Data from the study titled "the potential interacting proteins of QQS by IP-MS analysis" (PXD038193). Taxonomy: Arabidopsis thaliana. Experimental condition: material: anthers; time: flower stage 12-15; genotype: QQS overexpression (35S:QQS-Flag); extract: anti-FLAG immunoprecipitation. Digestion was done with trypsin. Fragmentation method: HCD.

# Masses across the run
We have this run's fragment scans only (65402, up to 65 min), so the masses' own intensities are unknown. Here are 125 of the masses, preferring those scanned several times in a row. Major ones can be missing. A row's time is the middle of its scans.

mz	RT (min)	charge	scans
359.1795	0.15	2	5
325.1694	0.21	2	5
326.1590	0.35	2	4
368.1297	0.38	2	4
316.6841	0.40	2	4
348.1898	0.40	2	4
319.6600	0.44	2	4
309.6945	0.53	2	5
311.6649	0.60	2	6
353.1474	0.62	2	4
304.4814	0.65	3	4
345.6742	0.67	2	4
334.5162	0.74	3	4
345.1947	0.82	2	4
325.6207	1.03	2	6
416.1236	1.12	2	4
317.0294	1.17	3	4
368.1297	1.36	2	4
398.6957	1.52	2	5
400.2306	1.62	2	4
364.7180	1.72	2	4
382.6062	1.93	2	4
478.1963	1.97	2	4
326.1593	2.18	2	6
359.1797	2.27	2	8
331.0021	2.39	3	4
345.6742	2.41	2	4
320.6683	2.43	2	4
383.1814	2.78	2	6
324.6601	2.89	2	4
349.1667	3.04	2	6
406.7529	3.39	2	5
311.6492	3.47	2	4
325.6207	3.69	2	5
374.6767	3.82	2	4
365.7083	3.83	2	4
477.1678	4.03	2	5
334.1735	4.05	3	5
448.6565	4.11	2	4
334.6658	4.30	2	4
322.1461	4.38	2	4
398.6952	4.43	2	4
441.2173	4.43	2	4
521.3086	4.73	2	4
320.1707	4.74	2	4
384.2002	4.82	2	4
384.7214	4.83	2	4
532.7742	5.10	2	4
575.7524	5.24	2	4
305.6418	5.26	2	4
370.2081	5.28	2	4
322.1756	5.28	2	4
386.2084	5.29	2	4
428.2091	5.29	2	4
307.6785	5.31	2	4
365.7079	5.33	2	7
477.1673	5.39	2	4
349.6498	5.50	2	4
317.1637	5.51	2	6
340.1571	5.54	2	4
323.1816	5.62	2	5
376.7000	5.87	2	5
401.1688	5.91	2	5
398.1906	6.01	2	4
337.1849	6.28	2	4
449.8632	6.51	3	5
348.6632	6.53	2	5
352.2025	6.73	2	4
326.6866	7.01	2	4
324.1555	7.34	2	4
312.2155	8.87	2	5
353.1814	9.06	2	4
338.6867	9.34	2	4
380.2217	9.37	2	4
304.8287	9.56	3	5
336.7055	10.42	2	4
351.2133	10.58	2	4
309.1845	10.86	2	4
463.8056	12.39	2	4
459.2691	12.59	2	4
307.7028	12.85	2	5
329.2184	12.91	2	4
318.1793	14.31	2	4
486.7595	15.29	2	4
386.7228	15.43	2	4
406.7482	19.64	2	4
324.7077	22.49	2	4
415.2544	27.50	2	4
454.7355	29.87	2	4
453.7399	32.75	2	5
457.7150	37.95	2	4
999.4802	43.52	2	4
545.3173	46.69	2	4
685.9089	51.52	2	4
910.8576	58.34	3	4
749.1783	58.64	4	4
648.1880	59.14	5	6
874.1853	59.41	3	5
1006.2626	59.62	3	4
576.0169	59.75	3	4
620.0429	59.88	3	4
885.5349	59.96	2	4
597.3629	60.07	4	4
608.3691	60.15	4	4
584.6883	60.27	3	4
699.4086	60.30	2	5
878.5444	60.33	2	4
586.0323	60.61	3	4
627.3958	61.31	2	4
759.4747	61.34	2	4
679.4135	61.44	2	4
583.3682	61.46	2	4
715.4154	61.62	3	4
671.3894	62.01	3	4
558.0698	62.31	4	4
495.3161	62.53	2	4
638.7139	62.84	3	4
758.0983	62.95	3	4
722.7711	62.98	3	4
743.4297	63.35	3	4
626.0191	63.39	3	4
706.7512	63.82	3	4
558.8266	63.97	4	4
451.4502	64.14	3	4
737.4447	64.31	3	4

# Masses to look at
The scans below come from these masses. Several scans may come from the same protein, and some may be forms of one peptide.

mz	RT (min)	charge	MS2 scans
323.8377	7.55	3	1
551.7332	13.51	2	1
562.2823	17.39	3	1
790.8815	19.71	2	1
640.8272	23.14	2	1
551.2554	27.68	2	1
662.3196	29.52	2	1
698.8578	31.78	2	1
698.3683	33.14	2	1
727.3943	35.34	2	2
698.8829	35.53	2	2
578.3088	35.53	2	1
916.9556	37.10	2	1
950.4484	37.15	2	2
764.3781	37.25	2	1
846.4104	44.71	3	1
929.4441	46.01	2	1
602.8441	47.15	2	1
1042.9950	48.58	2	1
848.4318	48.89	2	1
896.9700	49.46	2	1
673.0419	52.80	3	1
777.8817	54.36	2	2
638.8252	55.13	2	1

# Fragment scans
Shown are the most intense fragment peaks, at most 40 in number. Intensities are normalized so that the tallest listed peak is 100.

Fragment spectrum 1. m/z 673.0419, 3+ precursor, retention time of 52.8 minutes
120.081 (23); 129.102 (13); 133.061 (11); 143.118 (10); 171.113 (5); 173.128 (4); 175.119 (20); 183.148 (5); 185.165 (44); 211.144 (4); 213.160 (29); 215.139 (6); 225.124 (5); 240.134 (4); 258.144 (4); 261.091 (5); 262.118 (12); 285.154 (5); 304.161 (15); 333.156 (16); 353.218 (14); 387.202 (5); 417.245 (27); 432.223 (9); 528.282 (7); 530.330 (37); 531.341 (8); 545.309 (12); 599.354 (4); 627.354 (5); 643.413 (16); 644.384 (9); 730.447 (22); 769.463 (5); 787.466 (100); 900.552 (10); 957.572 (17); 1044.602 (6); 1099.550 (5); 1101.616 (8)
Assignments:
| m/z | ion |
|---|---|
| 175.119 | y1 |
| 304.161 | y2 |
| 417.245 | y3 |
| 530.330 | y4 |
| 643.413 | y5 |
| 730.447 | y6 |
| 787.466 | y7 |
| 900.552 | y8 |
| 957.572 | y9 |
| 1044.602 | y10 |
| 1101.616 | y11 |
| 213.160 | b2 |
| 545.309 | b5 |
| 769.463 | y7-H2O |
| 528.282 | b5-NH3 |
| 627.354 | b6-NH3 |
| 1099.550 | b13-H2O |
| 185.165 | a2 |
| 143.118 | int. AV-CO |
| 171.113 | int. AV |
| 240.134 | int. SGL-H2O |
| 258.144 | int. SGL |
| 262.118 | int. FN |
| 285.154 | int. NAV |
| 333.156 | int. FNA |
| 432.223 | int. VFNA |
| 120.081 | Imm-F |
Call: LVFNAVGGGTGSGLGSLLLER, secure
Protein: Tubulin alpha-2 chain (TUBA2, B9DGT7) (or a close relative)

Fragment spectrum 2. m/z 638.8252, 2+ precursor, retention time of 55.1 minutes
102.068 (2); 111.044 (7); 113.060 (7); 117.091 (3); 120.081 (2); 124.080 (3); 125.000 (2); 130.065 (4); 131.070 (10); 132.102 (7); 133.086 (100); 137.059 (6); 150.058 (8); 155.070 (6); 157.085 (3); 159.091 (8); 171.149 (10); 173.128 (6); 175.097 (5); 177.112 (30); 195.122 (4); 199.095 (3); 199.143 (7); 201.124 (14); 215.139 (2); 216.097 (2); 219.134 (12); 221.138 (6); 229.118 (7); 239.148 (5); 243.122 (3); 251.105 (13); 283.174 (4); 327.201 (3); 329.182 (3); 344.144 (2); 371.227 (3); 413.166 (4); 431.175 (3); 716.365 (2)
Assignments:
| m/z | ion |
|---|---|
| 132.102 | y1 |
| 219.134 | y2 |
| 229.118 | b2 |
| 344.144 | b3 |
| 431.175 | b4 |
| 716.365 | y6-NH3 |
| 413.166 | b4-H2O |
| 201.124 | a2 |
| 159.091 | Imm-W |
Call: DLDSISQLWSL, probable
Protein: hypothetical protein (At1g27090, A0A178W3A8)

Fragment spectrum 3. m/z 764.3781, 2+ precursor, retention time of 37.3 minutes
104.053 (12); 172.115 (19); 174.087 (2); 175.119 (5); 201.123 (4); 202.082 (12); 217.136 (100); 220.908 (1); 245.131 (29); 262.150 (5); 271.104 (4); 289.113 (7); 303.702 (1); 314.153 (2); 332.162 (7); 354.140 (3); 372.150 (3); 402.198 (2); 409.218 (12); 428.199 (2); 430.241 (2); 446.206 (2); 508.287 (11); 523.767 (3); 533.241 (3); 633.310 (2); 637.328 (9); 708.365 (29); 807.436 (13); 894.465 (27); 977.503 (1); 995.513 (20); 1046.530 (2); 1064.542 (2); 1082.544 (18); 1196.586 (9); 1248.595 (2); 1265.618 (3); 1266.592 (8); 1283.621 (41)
Assignments:
| m/z | ion |
|---|---|
| 175.119 | y1 |
| 262.150 | y2 |
| 409.218 | y3 |
| 508.287 | y4 |
| 637.328 | y5 |
| 708.365 | y6 |
| 807.436 | y7 |
| 894.465 | y8 |
| 995.513 | y9 |
| 1082.544 | y10 |
| 1196.586 | y11 |
| 1283.621 | y12 |
| 245.131 | b2 |
| 332.162 | b3 |
| 446.206 | b4 |
| 533.241 | b5 |
| 1266.592 | b12 |
| 977.503 | y9-H2O |
| 1064.542 | y10-H2O |
| 1265.618 | y12-H2O |
| 633.310 | y12-H2O^2 |
| 314.153 | b3-H2O |
| 428.199 | b4-H2O |
| 1248.595 | b12-H2O |
| 217.136 | a2 |
| 174.087 | int. SN-CO |
| 201.123 | int. IS |
| 202.082 | int. SN |
| 271.104 | int. SNS-H2O |
| 289.113 | int. SNS |
| 402.198 | int. ISNS |
| 104.053 | Imm-M |
Call: MISNSTSVAEVFSR, secure
Protein: Tubulin alpha-2 chain (TUBA2, B9DGT7) (or a close relative)

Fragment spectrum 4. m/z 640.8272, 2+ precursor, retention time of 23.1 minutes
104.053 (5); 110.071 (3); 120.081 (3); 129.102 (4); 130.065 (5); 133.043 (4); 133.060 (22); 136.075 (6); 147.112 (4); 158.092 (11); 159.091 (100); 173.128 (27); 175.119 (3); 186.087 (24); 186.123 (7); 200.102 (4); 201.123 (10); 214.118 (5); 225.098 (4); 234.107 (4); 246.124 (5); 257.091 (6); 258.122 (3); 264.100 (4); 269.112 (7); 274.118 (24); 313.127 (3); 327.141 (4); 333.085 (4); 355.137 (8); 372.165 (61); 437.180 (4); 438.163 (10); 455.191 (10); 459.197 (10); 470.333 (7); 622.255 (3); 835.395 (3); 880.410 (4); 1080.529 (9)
Assignments:
| m/z | ion |
|---|---|
| 133.060 | y1 |
| 234.107 | y2 |
| 880.410 | y7 |
| 1080.529 | y9 |
| 201.123 | b2 |
| 173.128 | a2 |
| 136.075 | Imm-Y |
Call: SLSIERPTYTN, uncertain
Protein: Tubulin alpha-2 chain (TUBA2, B9DGT7), if the peptide is right

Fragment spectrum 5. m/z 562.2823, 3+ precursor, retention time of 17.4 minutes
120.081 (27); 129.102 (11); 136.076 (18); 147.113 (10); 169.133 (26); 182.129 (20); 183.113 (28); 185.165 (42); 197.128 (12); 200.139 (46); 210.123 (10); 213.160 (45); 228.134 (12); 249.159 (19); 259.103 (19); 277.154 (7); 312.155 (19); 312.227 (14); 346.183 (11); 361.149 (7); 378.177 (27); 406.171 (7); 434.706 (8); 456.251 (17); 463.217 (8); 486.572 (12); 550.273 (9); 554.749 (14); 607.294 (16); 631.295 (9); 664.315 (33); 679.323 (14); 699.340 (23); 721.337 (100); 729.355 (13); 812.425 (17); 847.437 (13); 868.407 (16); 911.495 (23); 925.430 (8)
Assignments:
| m/z | ion |
|---|---|
| 147.113 | y1 |
| 631.295 | y11^2 |
| 729.355 | y13^2 |
| 486.572 | y13^3 |
| 228.134 | b2 |
| 129.102 | y1-H2O |
| 210.123 | b2-H2O |
| 200.139 | a2 |
| 136.076 | Imm-Y |
Call: QVPVDVEASGHYQQK, uncertain
Protein: hypothetical protein (At1g27090, A0A178W3A8), if the peptide is right

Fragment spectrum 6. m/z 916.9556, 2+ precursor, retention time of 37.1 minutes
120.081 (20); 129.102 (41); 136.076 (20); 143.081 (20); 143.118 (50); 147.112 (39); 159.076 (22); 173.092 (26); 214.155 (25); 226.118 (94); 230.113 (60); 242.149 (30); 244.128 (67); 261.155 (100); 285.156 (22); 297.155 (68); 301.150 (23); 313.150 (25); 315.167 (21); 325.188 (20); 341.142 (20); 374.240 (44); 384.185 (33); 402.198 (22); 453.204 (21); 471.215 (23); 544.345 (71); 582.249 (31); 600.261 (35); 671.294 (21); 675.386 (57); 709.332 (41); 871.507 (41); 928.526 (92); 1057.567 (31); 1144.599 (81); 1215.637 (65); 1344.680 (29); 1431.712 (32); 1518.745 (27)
Assignments:
| m/z | ion |
|---|---|
| 147.112 | y1 |
| 261.155 | y2 |
| 374.240 | y3 |
| 544.345 | y5 |
| 675.386 | y6 |
| 871.507 | y8 |
| 928.526 | y9 |
| 1057.567 | y10 |
| 1144.599 | y11 |
| 1215.637 | y12 |
| 1344.680 | y13 |
| 1431.712 | y14 |
| 1518.745 | y15 |
| 143.081 | b2 |
| 244.128 | b3 |
| 315.167 | b4 |
| 402.198 | b5 |
| 129.102 | y1-H2O |
| 226.118 | b3-H2O |
| 297.155 | b4-H2O |
| 384.185 | b5-H2O |
| 471.215 | b6-H2O |
| 600.261 | b7-H2O |
| 671.294 | b8-H2O |
| 159.076 | int. AS |
| 173.092 | int. AT |
Call: AATASSEASEGPVMGLINK, secure
Protein: hypothetical protein (At1g27090, A0A178W3A8)

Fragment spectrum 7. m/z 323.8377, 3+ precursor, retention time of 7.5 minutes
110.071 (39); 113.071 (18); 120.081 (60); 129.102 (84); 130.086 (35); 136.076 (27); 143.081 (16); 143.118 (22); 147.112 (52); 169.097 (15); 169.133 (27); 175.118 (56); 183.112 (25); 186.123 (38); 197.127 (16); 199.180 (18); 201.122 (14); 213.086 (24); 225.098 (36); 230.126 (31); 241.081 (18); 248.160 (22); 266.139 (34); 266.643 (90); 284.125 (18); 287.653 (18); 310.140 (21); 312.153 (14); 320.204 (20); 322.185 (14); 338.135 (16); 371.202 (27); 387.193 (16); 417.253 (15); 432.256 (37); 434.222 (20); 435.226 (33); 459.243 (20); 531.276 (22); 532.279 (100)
Assignments:
| m/z | ion |
|---|---|
| 147.112 | y1 |
| 371.202 | y3 |
| 387.193 | y7^2 |
| 197.127 | b2 |
| 312.153 | b3 |
| 129.102 | y1-H2O |
| 130.086 | y1-NH3 |
| 169.133 | a2 |
| 110.071 | Imm-H |
Call: PVDSSLSHK, probable
Protein: hypothetical protein (At1g27090, A0A178W3A8)

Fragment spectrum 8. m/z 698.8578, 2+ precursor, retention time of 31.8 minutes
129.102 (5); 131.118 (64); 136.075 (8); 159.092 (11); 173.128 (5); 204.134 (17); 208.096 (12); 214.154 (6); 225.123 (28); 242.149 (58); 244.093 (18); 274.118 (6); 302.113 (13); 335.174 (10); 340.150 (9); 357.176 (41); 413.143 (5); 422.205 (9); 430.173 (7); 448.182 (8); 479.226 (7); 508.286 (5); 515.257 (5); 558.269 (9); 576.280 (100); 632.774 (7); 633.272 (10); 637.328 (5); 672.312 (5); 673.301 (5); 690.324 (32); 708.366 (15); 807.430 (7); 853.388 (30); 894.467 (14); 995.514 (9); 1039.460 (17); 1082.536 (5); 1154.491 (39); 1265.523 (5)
Against scan 3, this peptide measures about 131.04 Da lighter. Recurring here: scan 3's y4, y5, y6, y7, y8, y9 and y10.
Assignments:
| m/z | ion |
|---|---|
| 508.286 | y4 |
| 637.328 | y5 |
| 708.366 | y6 |
| 807.430 | y7 |
| 894.467 | y8 |
| 995.514 | y9 |
| 1082.536 | y10 |
| 672.312 | b7-NH3 |
| 173.128 | a2 |
Call: ISNSTSVAEVFSR, probable
Protein: Tubulin alpha-2 chain (TUBA2, B9DGT7) (or a close relative)

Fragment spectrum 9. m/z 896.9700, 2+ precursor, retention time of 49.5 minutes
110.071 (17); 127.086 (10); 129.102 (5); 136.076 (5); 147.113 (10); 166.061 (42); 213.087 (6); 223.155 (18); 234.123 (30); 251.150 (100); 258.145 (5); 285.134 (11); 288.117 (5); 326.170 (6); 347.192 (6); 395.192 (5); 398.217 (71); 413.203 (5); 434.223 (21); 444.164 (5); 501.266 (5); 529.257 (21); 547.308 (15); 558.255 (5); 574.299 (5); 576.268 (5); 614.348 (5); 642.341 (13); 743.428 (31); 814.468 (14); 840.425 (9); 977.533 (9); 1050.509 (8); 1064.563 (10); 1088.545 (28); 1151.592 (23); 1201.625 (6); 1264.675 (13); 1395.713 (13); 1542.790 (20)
Assignments:
| m/z | ion |
|---|---|
| 147.113 | y1 |
| 347.192 | y3 |
| 434.223 | y4 |
| 547.308 | y5 |
| 743.428 | y7 |
| 814.468 | y8 |
| 977.533 | y9 |
| 1064.563 | y10 |
| 1151.592 | y11 |
| 1264.675 | y12 |
| 1395.713 | y13 |
| 1542.790 | y14 |
| 840.425 | y15^2 |
| 251.150 | b2 |
| 398.217 | b3 |
| 529.257 | b4 |
| 642.341 | b5 |
| 1050.509 | b9 |
| 129.102 | y1-H2O |
| 258.145 | y2-H2O |
| 223.155 | a2 |
| 501.266 | a4 |
| 614.348 | a5 |
| 285.134 | int. HF |
| 288.117 | int. SAE |
| 110.071 | Imm-H |
| 136.076 | Imm-Y |
Call: IHFMLSSYAPVISAEK, secure
Protein: Tubulin alpha-2 chain (TUBA2, B9DGT7) (or a close relative)

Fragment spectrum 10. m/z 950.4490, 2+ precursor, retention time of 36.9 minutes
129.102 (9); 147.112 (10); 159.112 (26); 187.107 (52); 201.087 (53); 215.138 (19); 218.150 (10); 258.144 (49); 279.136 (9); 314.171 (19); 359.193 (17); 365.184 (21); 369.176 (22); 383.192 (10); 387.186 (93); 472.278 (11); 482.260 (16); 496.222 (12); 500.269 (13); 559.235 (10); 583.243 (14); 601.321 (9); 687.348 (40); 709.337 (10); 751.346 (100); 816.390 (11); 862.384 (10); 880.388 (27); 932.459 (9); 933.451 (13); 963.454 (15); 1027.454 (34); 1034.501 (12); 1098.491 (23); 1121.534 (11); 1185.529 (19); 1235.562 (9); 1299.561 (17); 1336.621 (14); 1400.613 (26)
Assignments:
| m/z | ion |
|---|---|
| 147.112 | y1 |
| 218.150 | y2 |
| 365.184 | y3 |
| 496.222 | y4 |
| 751.346 | y7 |
| 880.388 | y8 |
| 1027.454 | y9 |
| 1098.491 | y10 |
| 1185.529 | y11 |
| 1299.561 | y12 |
| 1400.613 | y13 |
| 187.107 | b2 |
| 258.144 | b3 |
| 387.186 | b4 |
| 500.269 | b5 |
| 601.321 | b6 |
| 129.102 | y1-H2O |
| 687.348 | y7-CH4SO |
| 816.390 | y8-CH4SO |
| 862.384 | y8-H2O |
| 963.454 | y9-CH4SO |
| 1235.562 | y12-CH4SO |
| 1336.621 | y13-CH4SO |
| 369.176 | b4-H2O |
| 482.260 | b5-H2O |
| 159.112 | a2 |
| 359.193 | a4 |
| 472.278 | a5 |
| 201.087 | int. AE |
| 215.138 | int. IT |
| 314.171 | int. AEI |
Call: SVAEITNSAFEPASMM(ox)AK, probable or SVAEITNSAFEPASM(ox)MAK, outside chance
The fragments leave the site open.
Protein: Tubulin alpha-2 chain (TUBA2, B9DGT7) (or a close relative)

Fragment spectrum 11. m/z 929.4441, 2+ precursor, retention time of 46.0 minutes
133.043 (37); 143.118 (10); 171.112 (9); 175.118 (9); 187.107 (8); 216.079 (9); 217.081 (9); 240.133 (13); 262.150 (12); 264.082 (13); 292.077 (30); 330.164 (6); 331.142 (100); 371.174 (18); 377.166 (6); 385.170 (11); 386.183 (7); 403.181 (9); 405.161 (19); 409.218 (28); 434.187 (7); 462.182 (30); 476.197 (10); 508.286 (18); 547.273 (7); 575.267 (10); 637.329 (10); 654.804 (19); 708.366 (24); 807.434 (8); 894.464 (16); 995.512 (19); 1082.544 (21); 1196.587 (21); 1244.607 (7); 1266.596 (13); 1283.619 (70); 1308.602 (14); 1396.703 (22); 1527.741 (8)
Against scan 3, the neutral mass is about 330.13 Da heavier. Shared peaks include scan 3's y5, y6, y7, y8, y9, y10, y11 and y12. Shifted by that mass: that scan's b2 to 575.267 (b5 here).
Assignments:
| m/z | ion |
|---|---|
| 175.118 | y1 |
| 262.150 | y2 |
| 409.218 | y3 |
| 508.286 | y4 |
| 637.329 | y5 |
| 708.366 | y6 |
| 807.434 | y7 |
| 894.464 | y8 |
| 995.512 | y9 |
| 1082.544 | y10 |
| 1196.587 | y11 |
| 1283.619 | y12 |
| 1396.703 | y13 |
| 1527.741 | y14 |
| 171.112 | b2 |
| 331.142 | b3 |
| 462.182 | b4 |
| 575.267 | b5 |
| 1266.596 | y12-NH3 |
| 143.118 | a2 |
| 434.187 | a4 |
| 547.273 | a5 |
| 187.107 | int. SV |
| 264.082 | int. C(cam)M-CO |
| 292.077 | int. C(cam)M |
| 405.161 | int. C(cam)MI |
| 133.043 | Imm-C(cam) |
Call: AVC(cam)MISNSTSVAEVFSR, secure
Protein: Tubulin alpha-2 chain (TUBA2, B9DGT7) (or a close relative)

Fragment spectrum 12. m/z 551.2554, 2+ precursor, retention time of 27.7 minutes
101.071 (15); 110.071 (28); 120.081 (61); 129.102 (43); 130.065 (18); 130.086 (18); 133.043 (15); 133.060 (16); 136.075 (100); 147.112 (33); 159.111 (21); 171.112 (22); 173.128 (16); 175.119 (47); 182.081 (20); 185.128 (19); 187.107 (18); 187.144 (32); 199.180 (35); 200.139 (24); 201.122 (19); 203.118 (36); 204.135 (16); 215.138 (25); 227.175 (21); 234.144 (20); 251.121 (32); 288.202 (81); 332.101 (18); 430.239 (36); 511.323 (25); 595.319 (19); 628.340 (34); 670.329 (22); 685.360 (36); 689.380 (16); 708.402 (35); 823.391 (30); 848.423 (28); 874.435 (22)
Assignments:
| m/z | ion |
|---|---|
| 175.119 | y1 |
| 823.391 | y6 |
| 251.121 | a2 |
| 101.071 | Imm-Q |
| 120.081 | Imm-F |
| 136.075 | Imm-Y |
Call: FMEQLYDR, probable
Protein: Serine/threonine-protein kinase TOR (TOR, Q9FR53)

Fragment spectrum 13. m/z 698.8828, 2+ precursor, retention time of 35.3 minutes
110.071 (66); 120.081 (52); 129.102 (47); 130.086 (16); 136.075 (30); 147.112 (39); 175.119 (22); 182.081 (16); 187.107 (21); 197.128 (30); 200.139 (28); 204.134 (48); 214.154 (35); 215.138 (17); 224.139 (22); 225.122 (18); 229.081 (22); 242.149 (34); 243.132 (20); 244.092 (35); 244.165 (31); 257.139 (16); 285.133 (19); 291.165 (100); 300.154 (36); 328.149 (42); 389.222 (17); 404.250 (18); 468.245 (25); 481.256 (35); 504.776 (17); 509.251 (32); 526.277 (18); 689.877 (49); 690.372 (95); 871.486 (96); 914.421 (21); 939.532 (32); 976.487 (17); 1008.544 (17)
Assignments:
| m/z | ion |
|---|---|
| 147.112 | y1 |
| 204.134 | y2 |
| 291.165 | y3 |
| 404.250 | y4 |
| 871.486 | y8 |
| 1008.544 | y9 |
| 504.776 | y9^2 |
| 242.149 | b2 |
| 526.277 | b4 |
| 129.102 | y1-H2O |
| 130.086 | y1-NH3 |
| 187.107 | y2-NH3 |
| 224.139 | b2-H2O |
| 225.122 | b2-NH3 |
| 509.251 | b4-NH3 |
| 976.487 | b8-NH3 |
| 214.154 | a2 |
| 689.877 | prec-H2O^2 |
| 690.372 | prec-NH3^2 |
| 257.139 | int. FH-CO |
| 285.133 | int. FH |
| 468.245 | int. PEQL |
| 110.071 | Imm-H |
| 120.081 | Imm-F |
Call: QLFHPEQLISGK, secure
Protein: Tubulin alpha-2 chain (TUBA2, B9DGT7) (or a close relative)

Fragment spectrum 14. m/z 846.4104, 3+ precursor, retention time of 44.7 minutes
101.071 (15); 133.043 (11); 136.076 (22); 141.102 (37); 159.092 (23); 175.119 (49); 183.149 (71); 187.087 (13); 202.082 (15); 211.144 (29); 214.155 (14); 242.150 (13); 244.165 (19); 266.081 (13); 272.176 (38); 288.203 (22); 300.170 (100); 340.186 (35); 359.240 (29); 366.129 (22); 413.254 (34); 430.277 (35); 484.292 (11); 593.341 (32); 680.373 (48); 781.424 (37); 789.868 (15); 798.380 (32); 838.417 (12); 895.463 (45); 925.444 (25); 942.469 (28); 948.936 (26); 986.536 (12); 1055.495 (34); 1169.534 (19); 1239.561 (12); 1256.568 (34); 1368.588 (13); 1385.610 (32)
Assignments:
| m/z | ion |
|---|---|
| 175.119 | y1 |
| 288.203 | y2 |
| 359.240 | y3 |
| 430.277 | y4 |
| 593.341 | y5 |
| 680.373 | y6 |
| 781.424 | y7 |
| 895.463 | y8 |
| 1055.495 | y9 |
| 1169.534 | y10 |
| 1256.568 | y11 |
| 1385.610 | y12 |
| 798.380 | y14^2 |
| 300.170 | b2 |
| 413.254 | b3 |
| 484.292 | b4 |
| 942.469 | b8 |
| 1368.588 | y12-NH3 |
| 789.868 | y14-NH3^2 |
| 925.444 | b8-NH3 |
| 272.176 | a2 |
| 183.149 | int. PI-CO |
| 202.082 | int. NS |
| 211.144 | int. PI |
| 340.186 | int. PIE |
| 101.071 | Imm-Q |
| 133.043 | Imm-C(cam) |
| 136.076 | Imm-Y |
| 159.092 | Imm-W |
Call: LWLANSEQPIESNC(cam)NTSYAALR, secure
Protein: hypothetical protein (At1g27090, A0A178W3A8)

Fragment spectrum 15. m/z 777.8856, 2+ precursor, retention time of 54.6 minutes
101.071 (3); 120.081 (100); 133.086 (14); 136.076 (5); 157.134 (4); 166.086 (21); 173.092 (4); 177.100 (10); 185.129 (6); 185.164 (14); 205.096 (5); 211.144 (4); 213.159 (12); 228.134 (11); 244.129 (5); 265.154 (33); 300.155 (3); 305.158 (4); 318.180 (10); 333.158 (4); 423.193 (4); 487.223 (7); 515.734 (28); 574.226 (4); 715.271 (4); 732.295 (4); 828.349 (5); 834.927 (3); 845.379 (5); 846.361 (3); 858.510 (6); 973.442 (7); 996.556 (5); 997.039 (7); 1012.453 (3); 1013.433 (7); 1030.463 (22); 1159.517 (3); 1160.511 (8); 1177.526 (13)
Assignments:
| m/z | ion |
|---|---|
| 166.086 | y1 |
| 265.154 | y2 |
| 185.129 | b2 |
| 300.155 | b3 |
| 574.226 | b5 |
| 732.295 | b7 |
| 845.379 | b8 |
| 973.442 | b9 |
| 1030.463 | b10 |
| 1177.526 | b11 |
| 715.271 | b7-NH3 |
| 828.349 | b8-NH3 |
| 1012.453 | b10-H2O |
| 1013.433 | b10-NH3 |
| 1159.517 | b11-H2O |
| 1160.511 | b11-NH3 |
| 157.134 | a2 |
| 177.100 | int. GF-CO |
| 185.164 | int. LV-CO |
| 205.096 | int. GF |
| 213.159 | int. LV |
| 318.180 | int. GFL |
| 101.071 | Imm-Q |
| 120.081 | Imm-F |
Call: LADNC(cam)TGLQGFLVF, secure
Protein: Tubulin alpha-2 chain (TUBA2, B9DGT7) (or a close relative)

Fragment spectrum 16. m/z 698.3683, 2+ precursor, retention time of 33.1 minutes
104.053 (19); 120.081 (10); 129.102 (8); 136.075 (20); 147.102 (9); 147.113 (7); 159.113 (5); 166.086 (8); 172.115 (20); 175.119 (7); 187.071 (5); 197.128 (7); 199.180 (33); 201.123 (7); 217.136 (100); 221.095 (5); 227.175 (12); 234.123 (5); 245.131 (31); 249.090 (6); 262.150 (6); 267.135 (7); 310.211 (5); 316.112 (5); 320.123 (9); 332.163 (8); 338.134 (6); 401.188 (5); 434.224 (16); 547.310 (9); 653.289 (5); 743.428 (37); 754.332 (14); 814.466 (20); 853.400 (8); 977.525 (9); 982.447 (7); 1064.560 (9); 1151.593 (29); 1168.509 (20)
Relative to scan 9, this peptide measures about 397.20 Da lighter. The peaks in common include that scan's y1, y4, y5, y7, y8, y9, y10 and y11. Moved by the same mass: scan 9's b5 to 245.131 (b2 here).
Assignments:
| m/z | ion |
|---|---|
| 147.113 | y1 |
| 434.224 | y4 |
| 547.310 | y5 |
| 743.428 | y7 |
| 814.466 | y8 |
| 977.525 | y9 |
| 1064.560 | y10 |
| 1151.593 | y11 |
| 245.131 | b2 |
| 332.163 | b3 |
| 653.289 | b6 |
| 129.102 | y1-H2O |
| 401.188 | b4-H2O |
| 217.136 | a2 |
| 197.128 | int. PV |
| 201.123 | int. LS |
| 310.211 | int. PVI |
| 320.123 | int. SSY-H2O |
| 338.134 | int. SSY |
| 104.053 | Imm-M |
| 136.075 | Imm-Y |
Call: MLSSYAPVISAEK, probable
Protein: Tubulin alpha-2 chain (TUBA2, B9DGT7) (or a close relative)

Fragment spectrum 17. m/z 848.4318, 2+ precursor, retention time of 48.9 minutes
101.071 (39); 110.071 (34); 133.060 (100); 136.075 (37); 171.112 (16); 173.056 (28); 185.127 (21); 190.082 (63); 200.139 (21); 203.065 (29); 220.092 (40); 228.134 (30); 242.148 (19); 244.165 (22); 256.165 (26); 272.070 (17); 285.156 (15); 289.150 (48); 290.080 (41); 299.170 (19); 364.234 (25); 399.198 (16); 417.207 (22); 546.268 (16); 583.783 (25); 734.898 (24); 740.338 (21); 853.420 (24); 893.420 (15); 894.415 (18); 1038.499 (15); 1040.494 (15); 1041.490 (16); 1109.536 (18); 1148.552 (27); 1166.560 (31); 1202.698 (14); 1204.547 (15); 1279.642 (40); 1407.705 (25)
Assignments:
| m/z | ion |
|---|---|
| 133.060 | y1 |
| 190.082 | y2 |
| 289.150 | y3 |
| 417.207 | y4 |
| 290.080 | b2 |
| 740.338 | b6 |
| 853.420 | b7 |
| 1038.499 | b9 |
| 1109.536 | b10 |
| 1166.560 | b11 |
| 583.783 | b11^2 |
| 1279.642 | b12 |
| 1407.705 | b13 |
| 173.056 | y2-NH3 |
| 399.198 | y4-H2O |
| 272.070 | b2-H2O |
| 546.268 | b10-H2O^2 |
| 1148.552 | b11-H2O |
| 171.112 | int. IG |
| 200.139 | int. QV-CO |
| 228.134 | int. QV |
| 242.148 | int. IQ |
| 285.156 | int. QVG |
| 299.170 | int. IGQ |
| 364.234 | int. IHI |
| 101.071 | Imm-Q |
| 110.071 | Imm-H |
Call: EC(cam)ISIHIGQAGIQVGN, secure
Protein: Tubulin alpha-2 chain (TUBA2, B9DGT7) (or a close relative)

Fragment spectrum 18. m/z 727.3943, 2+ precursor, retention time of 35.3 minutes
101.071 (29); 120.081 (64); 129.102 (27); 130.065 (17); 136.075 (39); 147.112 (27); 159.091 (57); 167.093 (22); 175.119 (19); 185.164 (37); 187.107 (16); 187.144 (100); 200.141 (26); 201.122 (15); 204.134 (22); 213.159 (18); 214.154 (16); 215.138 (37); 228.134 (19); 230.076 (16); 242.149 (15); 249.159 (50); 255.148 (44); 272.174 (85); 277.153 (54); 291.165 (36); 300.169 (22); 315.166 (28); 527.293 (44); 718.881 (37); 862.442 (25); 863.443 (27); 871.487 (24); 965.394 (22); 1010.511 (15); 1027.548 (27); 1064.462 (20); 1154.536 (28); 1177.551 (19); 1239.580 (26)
Assignments:
| m/z | ion |
|---|---|
| 147.112 | y1 |
| 204.134 | y2 |
| 291.165 | y3 |
| 871.487 | y8 |
| 242.149 | b2 |
| 129.102 | y1-H2O |
| 187.107 | y2-NH3 |
| 101.071 | a1 |
| 214.154 | a2 |
| 718.881 | prec-NH3^2 |
| 120.081 | Imm-F |
Call: QLFH(cam)PEQLISGK, uncertain
Protein: Tubulin alpha-2 chain (TUBA2, B9DGT7) (or a close relative), if the peptide is right

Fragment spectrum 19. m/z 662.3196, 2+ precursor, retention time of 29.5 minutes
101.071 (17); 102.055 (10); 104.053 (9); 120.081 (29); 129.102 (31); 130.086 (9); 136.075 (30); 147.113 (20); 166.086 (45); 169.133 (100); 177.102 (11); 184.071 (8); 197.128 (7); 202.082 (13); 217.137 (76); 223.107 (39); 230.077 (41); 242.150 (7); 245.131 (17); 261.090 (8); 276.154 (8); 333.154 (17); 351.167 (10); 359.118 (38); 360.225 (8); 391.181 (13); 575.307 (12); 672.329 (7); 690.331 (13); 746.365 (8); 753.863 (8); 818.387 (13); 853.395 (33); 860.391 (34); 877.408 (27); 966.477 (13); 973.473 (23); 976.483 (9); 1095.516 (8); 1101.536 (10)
Assignments:
| m/z | ion |
|---|---|
| 166.086 | y1 |
| 223.107 | y2 |
| 351.167 | y3 |
| 860.391 | b8 |
| 973.473 | b9 |
| 1101.536 | b10 |
| 333.154 | y3-H2O |
| 101.071 | Imm-Q |
| 120.081 | Imm-F |
Call: KLADNC(cam)TGLQGF, probable
Protein: Tubulin alpha-2 chain (TUBA2, B9DGT7) (or a close relative)

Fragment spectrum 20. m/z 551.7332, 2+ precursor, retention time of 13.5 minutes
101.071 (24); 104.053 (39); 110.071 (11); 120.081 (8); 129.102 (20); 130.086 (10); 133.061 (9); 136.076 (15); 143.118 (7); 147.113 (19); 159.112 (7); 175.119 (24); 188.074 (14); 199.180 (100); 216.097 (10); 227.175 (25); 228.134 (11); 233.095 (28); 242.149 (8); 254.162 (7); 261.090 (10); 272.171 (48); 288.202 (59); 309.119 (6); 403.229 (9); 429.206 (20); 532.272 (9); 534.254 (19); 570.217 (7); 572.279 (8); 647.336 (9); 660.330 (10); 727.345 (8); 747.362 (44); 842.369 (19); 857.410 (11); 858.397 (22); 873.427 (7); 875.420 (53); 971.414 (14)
Assignments:
| m/z | ion |
|---|---|
| 147.113 | y1 |
| 727.345 | y6 |
| 842.369 | y7 |
| 971.414 | y8 |
| 261.090 | b2 |
| 129.102 | y1-H2O |
| 130.086 | y1-NH3 |
| 233.095 | a2 |
| 104.053 | Imm-M |
| 136.076 | Imm-Y |
Call: MEDYNTAMK, secure
Protein: Phosphoglucan phosphatase LSF2, chloroplastic (LSF2, Q9SRK5)

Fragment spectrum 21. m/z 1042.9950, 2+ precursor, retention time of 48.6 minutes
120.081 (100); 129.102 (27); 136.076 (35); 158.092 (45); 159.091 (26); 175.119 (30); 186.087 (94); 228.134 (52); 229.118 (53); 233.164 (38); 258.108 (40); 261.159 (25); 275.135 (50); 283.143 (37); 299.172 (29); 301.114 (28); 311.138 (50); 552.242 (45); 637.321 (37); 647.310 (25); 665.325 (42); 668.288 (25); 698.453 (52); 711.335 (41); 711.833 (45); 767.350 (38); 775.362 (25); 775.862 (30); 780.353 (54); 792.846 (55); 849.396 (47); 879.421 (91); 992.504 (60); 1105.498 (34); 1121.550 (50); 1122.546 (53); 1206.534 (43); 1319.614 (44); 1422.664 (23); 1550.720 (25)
Assignments:
| m/z | ion |
|---|---|
| 175.119 | y1 |
| 229.118 | b2 |
| 767.350 | b6 |
| 158.092 | y1-NH3 |
| 120.081 | Imm-F |
| 136.076 | Imm-Y |
Call: VEVFEYALENTEGNDLSR, uncertain or IFGC(cam)AC(cam)FPTLRDYAQHK at M+1, outside chance
The fragments do not clearly separate these candidates.
Protein: Serine/threonine-protein kinase TOR (TOR, Q9FR53), if the peptide is right

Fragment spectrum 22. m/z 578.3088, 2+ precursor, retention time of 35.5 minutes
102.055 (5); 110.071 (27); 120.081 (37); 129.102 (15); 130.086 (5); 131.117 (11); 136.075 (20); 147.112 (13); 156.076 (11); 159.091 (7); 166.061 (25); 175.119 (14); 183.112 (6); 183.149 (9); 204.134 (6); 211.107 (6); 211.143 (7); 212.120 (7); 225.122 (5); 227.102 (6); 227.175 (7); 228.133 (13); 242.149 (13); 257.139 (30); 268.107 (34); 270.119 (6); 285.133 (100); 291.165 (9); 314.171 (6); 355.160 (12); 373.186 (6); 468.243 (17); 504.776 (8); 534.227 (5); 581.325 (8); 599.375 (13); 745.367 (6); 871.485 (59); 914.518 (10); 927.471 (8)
Relative to scan 13, the neutral mass is about 241.15 Da lighter. Recurring here: that scan's y1, y2, y3, y8 and y9^2. Shifted by that mass: scan 13's b4 to 285.133 (b2 here).
Assignments:
| m/z | ion |
|---|---|
| 147.112 | y1 |
| 204.134 | y2 |
| 291.165 | y3 |
| 871.485 | y8 |
| 504.776 | y9^2 |
| 285.133 | b2 |
| 129.102 | y1-H2O |
| 130.086 | y1-NH3 |
| 257.139 | a2 |
| 227.102 | int. PE |
| 227.175 | int. LI |
| 242.149 | int. QL |
| 355.160 | int. PEQ |
| 468.243 | int. PEQL |
| 581.325 | int. PEQLI |
| 102.055 | Imm-E |
| 110.071 | Imm-H |
| 120.081 | Imm-F |
Call: FHPEQLISGK, secure
Protein: Tubulin alpha-2 chain (TUBA2, B9DGT7) (or a close relative)

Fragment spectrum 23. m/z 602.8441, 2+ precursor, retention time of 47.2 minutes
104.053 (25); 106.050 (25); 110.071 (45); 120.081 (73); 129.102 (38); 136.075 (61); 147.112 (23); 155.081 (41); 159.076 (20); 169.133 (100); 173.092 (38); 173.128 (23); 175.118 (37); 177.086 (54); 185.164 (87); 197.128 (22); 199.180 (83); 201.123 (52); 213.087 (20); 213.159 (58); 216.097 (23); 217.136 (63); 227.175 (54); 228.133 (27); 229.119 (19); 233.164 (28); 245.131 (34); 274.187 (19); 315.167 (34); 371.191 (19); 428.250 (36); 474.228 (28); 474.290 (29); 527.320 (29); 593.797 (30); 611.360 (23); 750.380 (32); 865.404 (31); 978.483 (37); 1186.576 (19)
Assignments:
| m/z | ion |
|---|---|
| 106.050 | y1 |
| 177.086 | y2 |
| 213.159 | b2 |
| 428.250 | b4 |
| 527.320 | b5 |
| 159.076 | y2-H2O |
| 185.164 | a2 |
| 315.167 | int. VSQ |
Call: LVSQVISSLTAS, probable
Protein: Tubulin alpha-2 chain (TUBA2, B9DGT7) (or a close relative)

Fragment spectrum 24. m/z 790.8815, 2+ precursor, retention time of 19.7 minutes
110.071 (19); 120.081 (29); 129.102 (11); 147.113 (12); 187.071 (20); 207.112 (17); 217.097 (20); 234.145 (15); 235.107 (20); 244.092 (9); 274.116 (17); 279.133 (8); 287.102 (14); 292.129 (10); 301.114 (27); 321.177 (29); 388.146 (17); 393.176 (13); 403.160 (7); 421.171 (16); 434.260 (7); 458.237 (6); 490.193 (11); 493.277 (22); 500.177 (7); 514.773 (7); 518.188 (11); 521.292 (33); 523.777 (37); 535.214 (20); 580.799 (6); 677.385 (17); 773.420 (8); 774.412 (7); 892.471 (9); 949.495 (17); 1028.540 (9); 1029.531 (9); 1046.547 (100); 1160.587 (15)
Assignments:
| m/z | ion |
|---|---|
| 147.113 | y1 |
| 234.145 | y2 |
| 321.177 | y3 |
| 434.260 | y4 |
| 521.292 | y5 |
| 677.385 | y7 |
| 892.471 | y9 |
| 949.495 | y10 |
| 1046.547 | y11 |
| 523.777 | y11^2 |
| 1160.587 | y12 |
| 580.799 | y12^2 |
| 235.107 | b2 |
| 292.129 | b3 |
| 421.171 | b4 |
| 535.214 | b5 |
| 129.102 | y1-H2O |
| 773.420 | y8-H2O |
| 1028.540 | y11-H2O |
| 514.773 | y11-H2O^2 |
| 217.097 | b2-H2O |
| 274.116 | b3-H2O |
| 403.160 | b4-H2O |
| 518.188 | b5-NH3 |
| 207.112 | a2 |
| 393.176 | a4 |
| 187.071 | int. GE |
| 244.092 | int. EN |
| 301.114 | int. GEN |
| 388.146 | int. SGEN |
| 120.081 | Imm-F |
Call: FSGENPGTNGVSLSSK, secure
Protein: Phosphoglucan phosphatase LSF2, chloroplastic (LSF2, Q9SRK5)

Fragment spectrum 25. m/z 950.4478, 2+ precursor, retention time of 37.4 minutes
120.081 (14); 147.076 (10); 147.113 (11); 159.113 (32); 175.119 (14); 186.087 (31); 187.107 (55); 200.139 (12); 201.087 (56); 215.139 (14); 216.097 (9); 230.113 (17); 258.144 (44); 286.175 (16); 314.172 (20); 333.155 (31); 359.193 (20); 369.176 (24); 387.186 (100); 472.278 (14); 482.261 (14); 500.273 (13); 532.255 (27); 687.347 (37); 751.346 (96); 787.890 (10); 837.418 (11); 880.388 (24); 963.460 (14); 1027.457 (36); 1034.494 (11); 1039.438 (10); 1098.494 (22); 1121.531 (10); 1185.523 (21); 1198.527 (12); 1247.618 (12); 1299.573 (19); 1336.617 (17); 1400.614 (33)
Same precursor as scan 10. A modification may sit on another residue here, which would move the fragments between the two sites. The peaks in common include that scan's y1, y7, y8, y9, y10, y11, y12 and y13.
Assignments:
| m/z | ion |
|---|---|
| 147.113 | y1 |
| 751.346 | y7 |
| 880.388 | y8 |
| 1027.457 | y9 |
| 1098.494 | y10 |
| 1185.523 | y11 |
| 1299.573 | y12 |
| 1400.614 | y13 |
| 187.107 | b2 |
| 258.144 | b3 |
| 387.186 | b4 |
| 500.273 | b5 |
| 200.139 | y2-H2O |
| 687.347 | y7-CH4SO |
| 963.460 | y9-CH4SO |
| 1034.494 | y10-CH4SO |
| 1121.531 | y11-CH4SO |
| 1336.617 | y13-CH4SO |
| 369.176 | b4-H2O |
| 482.261 | b5-H2O |
| 159.113 | a2 |
| 359.193 | a4 |
| 472.278 | a5 |
| 201.087 | int. AE |
| 215.139 | int. IT |
| 216.097 | int. TN |
| 314.172 | int. AEI |
| 120.081 | Imm-F |
Call: SVAEITNSAFEPASM(ox)MAK, uncertain or SVAEITNSAFEPASMM(ox)AK, uncertain
The fragments leave the site open.
Protein: Tubulin alpha-2 chain (TUBA2, B9DGT7) (or a close relative)

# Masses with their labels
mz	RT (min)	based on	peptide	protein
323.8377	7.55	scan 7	PVDSSLSHK	hypothetical protein (A0A178W3A8)
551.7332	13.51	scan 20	MEDYNTAMK	LSF2
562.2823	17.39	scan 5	QVPVDVEASGHYQQK (uncertain)	hypothetical protein (A0A178W3A8), if the peptide is right
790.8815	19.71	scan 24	FSGENPGTNGVSLSSK	LSF2
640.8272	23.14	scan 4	SLSIERPTYTN (only a guess)	TUBA2, if the peptide is right
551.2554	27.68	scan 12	FMEQLYDR	TOR
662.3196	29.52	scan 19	KLADNC(cam)TGLQGF	TUBA2 (or a close relative)
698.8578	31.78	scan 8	ISNSTSVAEVFSR	TUBA2 (or a close relative)
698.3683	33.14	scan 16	MLSSYAPVISAEK	TUBA2 (or a close relative)
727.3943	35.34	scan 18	QLFH(cam)PEQLISGK (only a guess)	TUBA2 (or a close relative), if the peptide is right
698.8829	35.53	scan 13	QLFHPEQLISGK	TUBA2 (or a close relative)
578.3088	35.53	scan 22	FHPEQLISGK	TUBA2 (or a close relative)
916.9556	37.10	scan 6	AATASSEASEGPVMGLINK	hypothetical protein (A0A178W3A8)
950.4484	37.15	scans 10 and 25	SVAEITNSAFEPASMM(ox)AK (site uncertain)	TUBA2 (or a close relative)
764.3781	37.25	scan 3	MISNSTSVAEVFSR	TUBA2 (or a close relative)
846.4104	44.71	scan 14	LWLANSEQPIESNC(cam)NTSYAALR	hypothetical protein (A0A178W3A8)
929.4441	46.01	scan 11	AVC(cam)MISNSTSVAEVFSR	TUBA2 (or a close relative)
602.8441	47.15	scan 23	LVSQVISSLTAS	TUBA2 (or a close relative)
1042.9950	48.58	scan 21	VEVFEYALENTEGNDLSR (uncertain)	TOR, if the peptide is right
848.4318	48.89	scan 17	EC(cam)ISIHIGQAGIQVGN	TUBA2 (or a close relative)
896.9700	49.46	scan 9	IHFMLSSYAPVISAEK	TUBA2 (or a close relative)
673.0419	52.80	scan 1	LVFNAVGGGTGSGLGSLLLER	TUBA2 (or a close relative)
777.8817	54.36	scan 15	LADNC(cam)TGLQGFLVF	TUBA2 (or a close relative)
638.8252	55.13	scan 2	DLDSISQLWSL	hypothetical protein (A0A178W3A8)

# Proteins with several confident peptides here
- Scans 1, 3, 8, 9, 10, 11, 13, 15, 16, 17, 19, 22, 23 and 25: 13 peptides of Tubulin alpha-2 chain (TUBA2, B9DGT7). These scans cover residues 3-18, 85-96, 124-156, 230-241, 265-280, 287-304 and 374-390 of its 450 residues. Each could also come from a close relative. Scans 4 and 18 may belong here too.
- Scans 2, 6, 7 and 14: 4 peptides of hypothetical protein (At1g27090, A0A178W3A8). These scans cover residues 2-20, 172-182, 187-195 and 207-228 of its 420 residues. Scan 5 may belong here too.
- Scans 20 and 24: 2 peptides of Phosphoglucan phosphatase LSF2, chloroplastic (LSF2, Q9SRK5). These scans cover residues 50-65 and 68-76 of its 282 residues.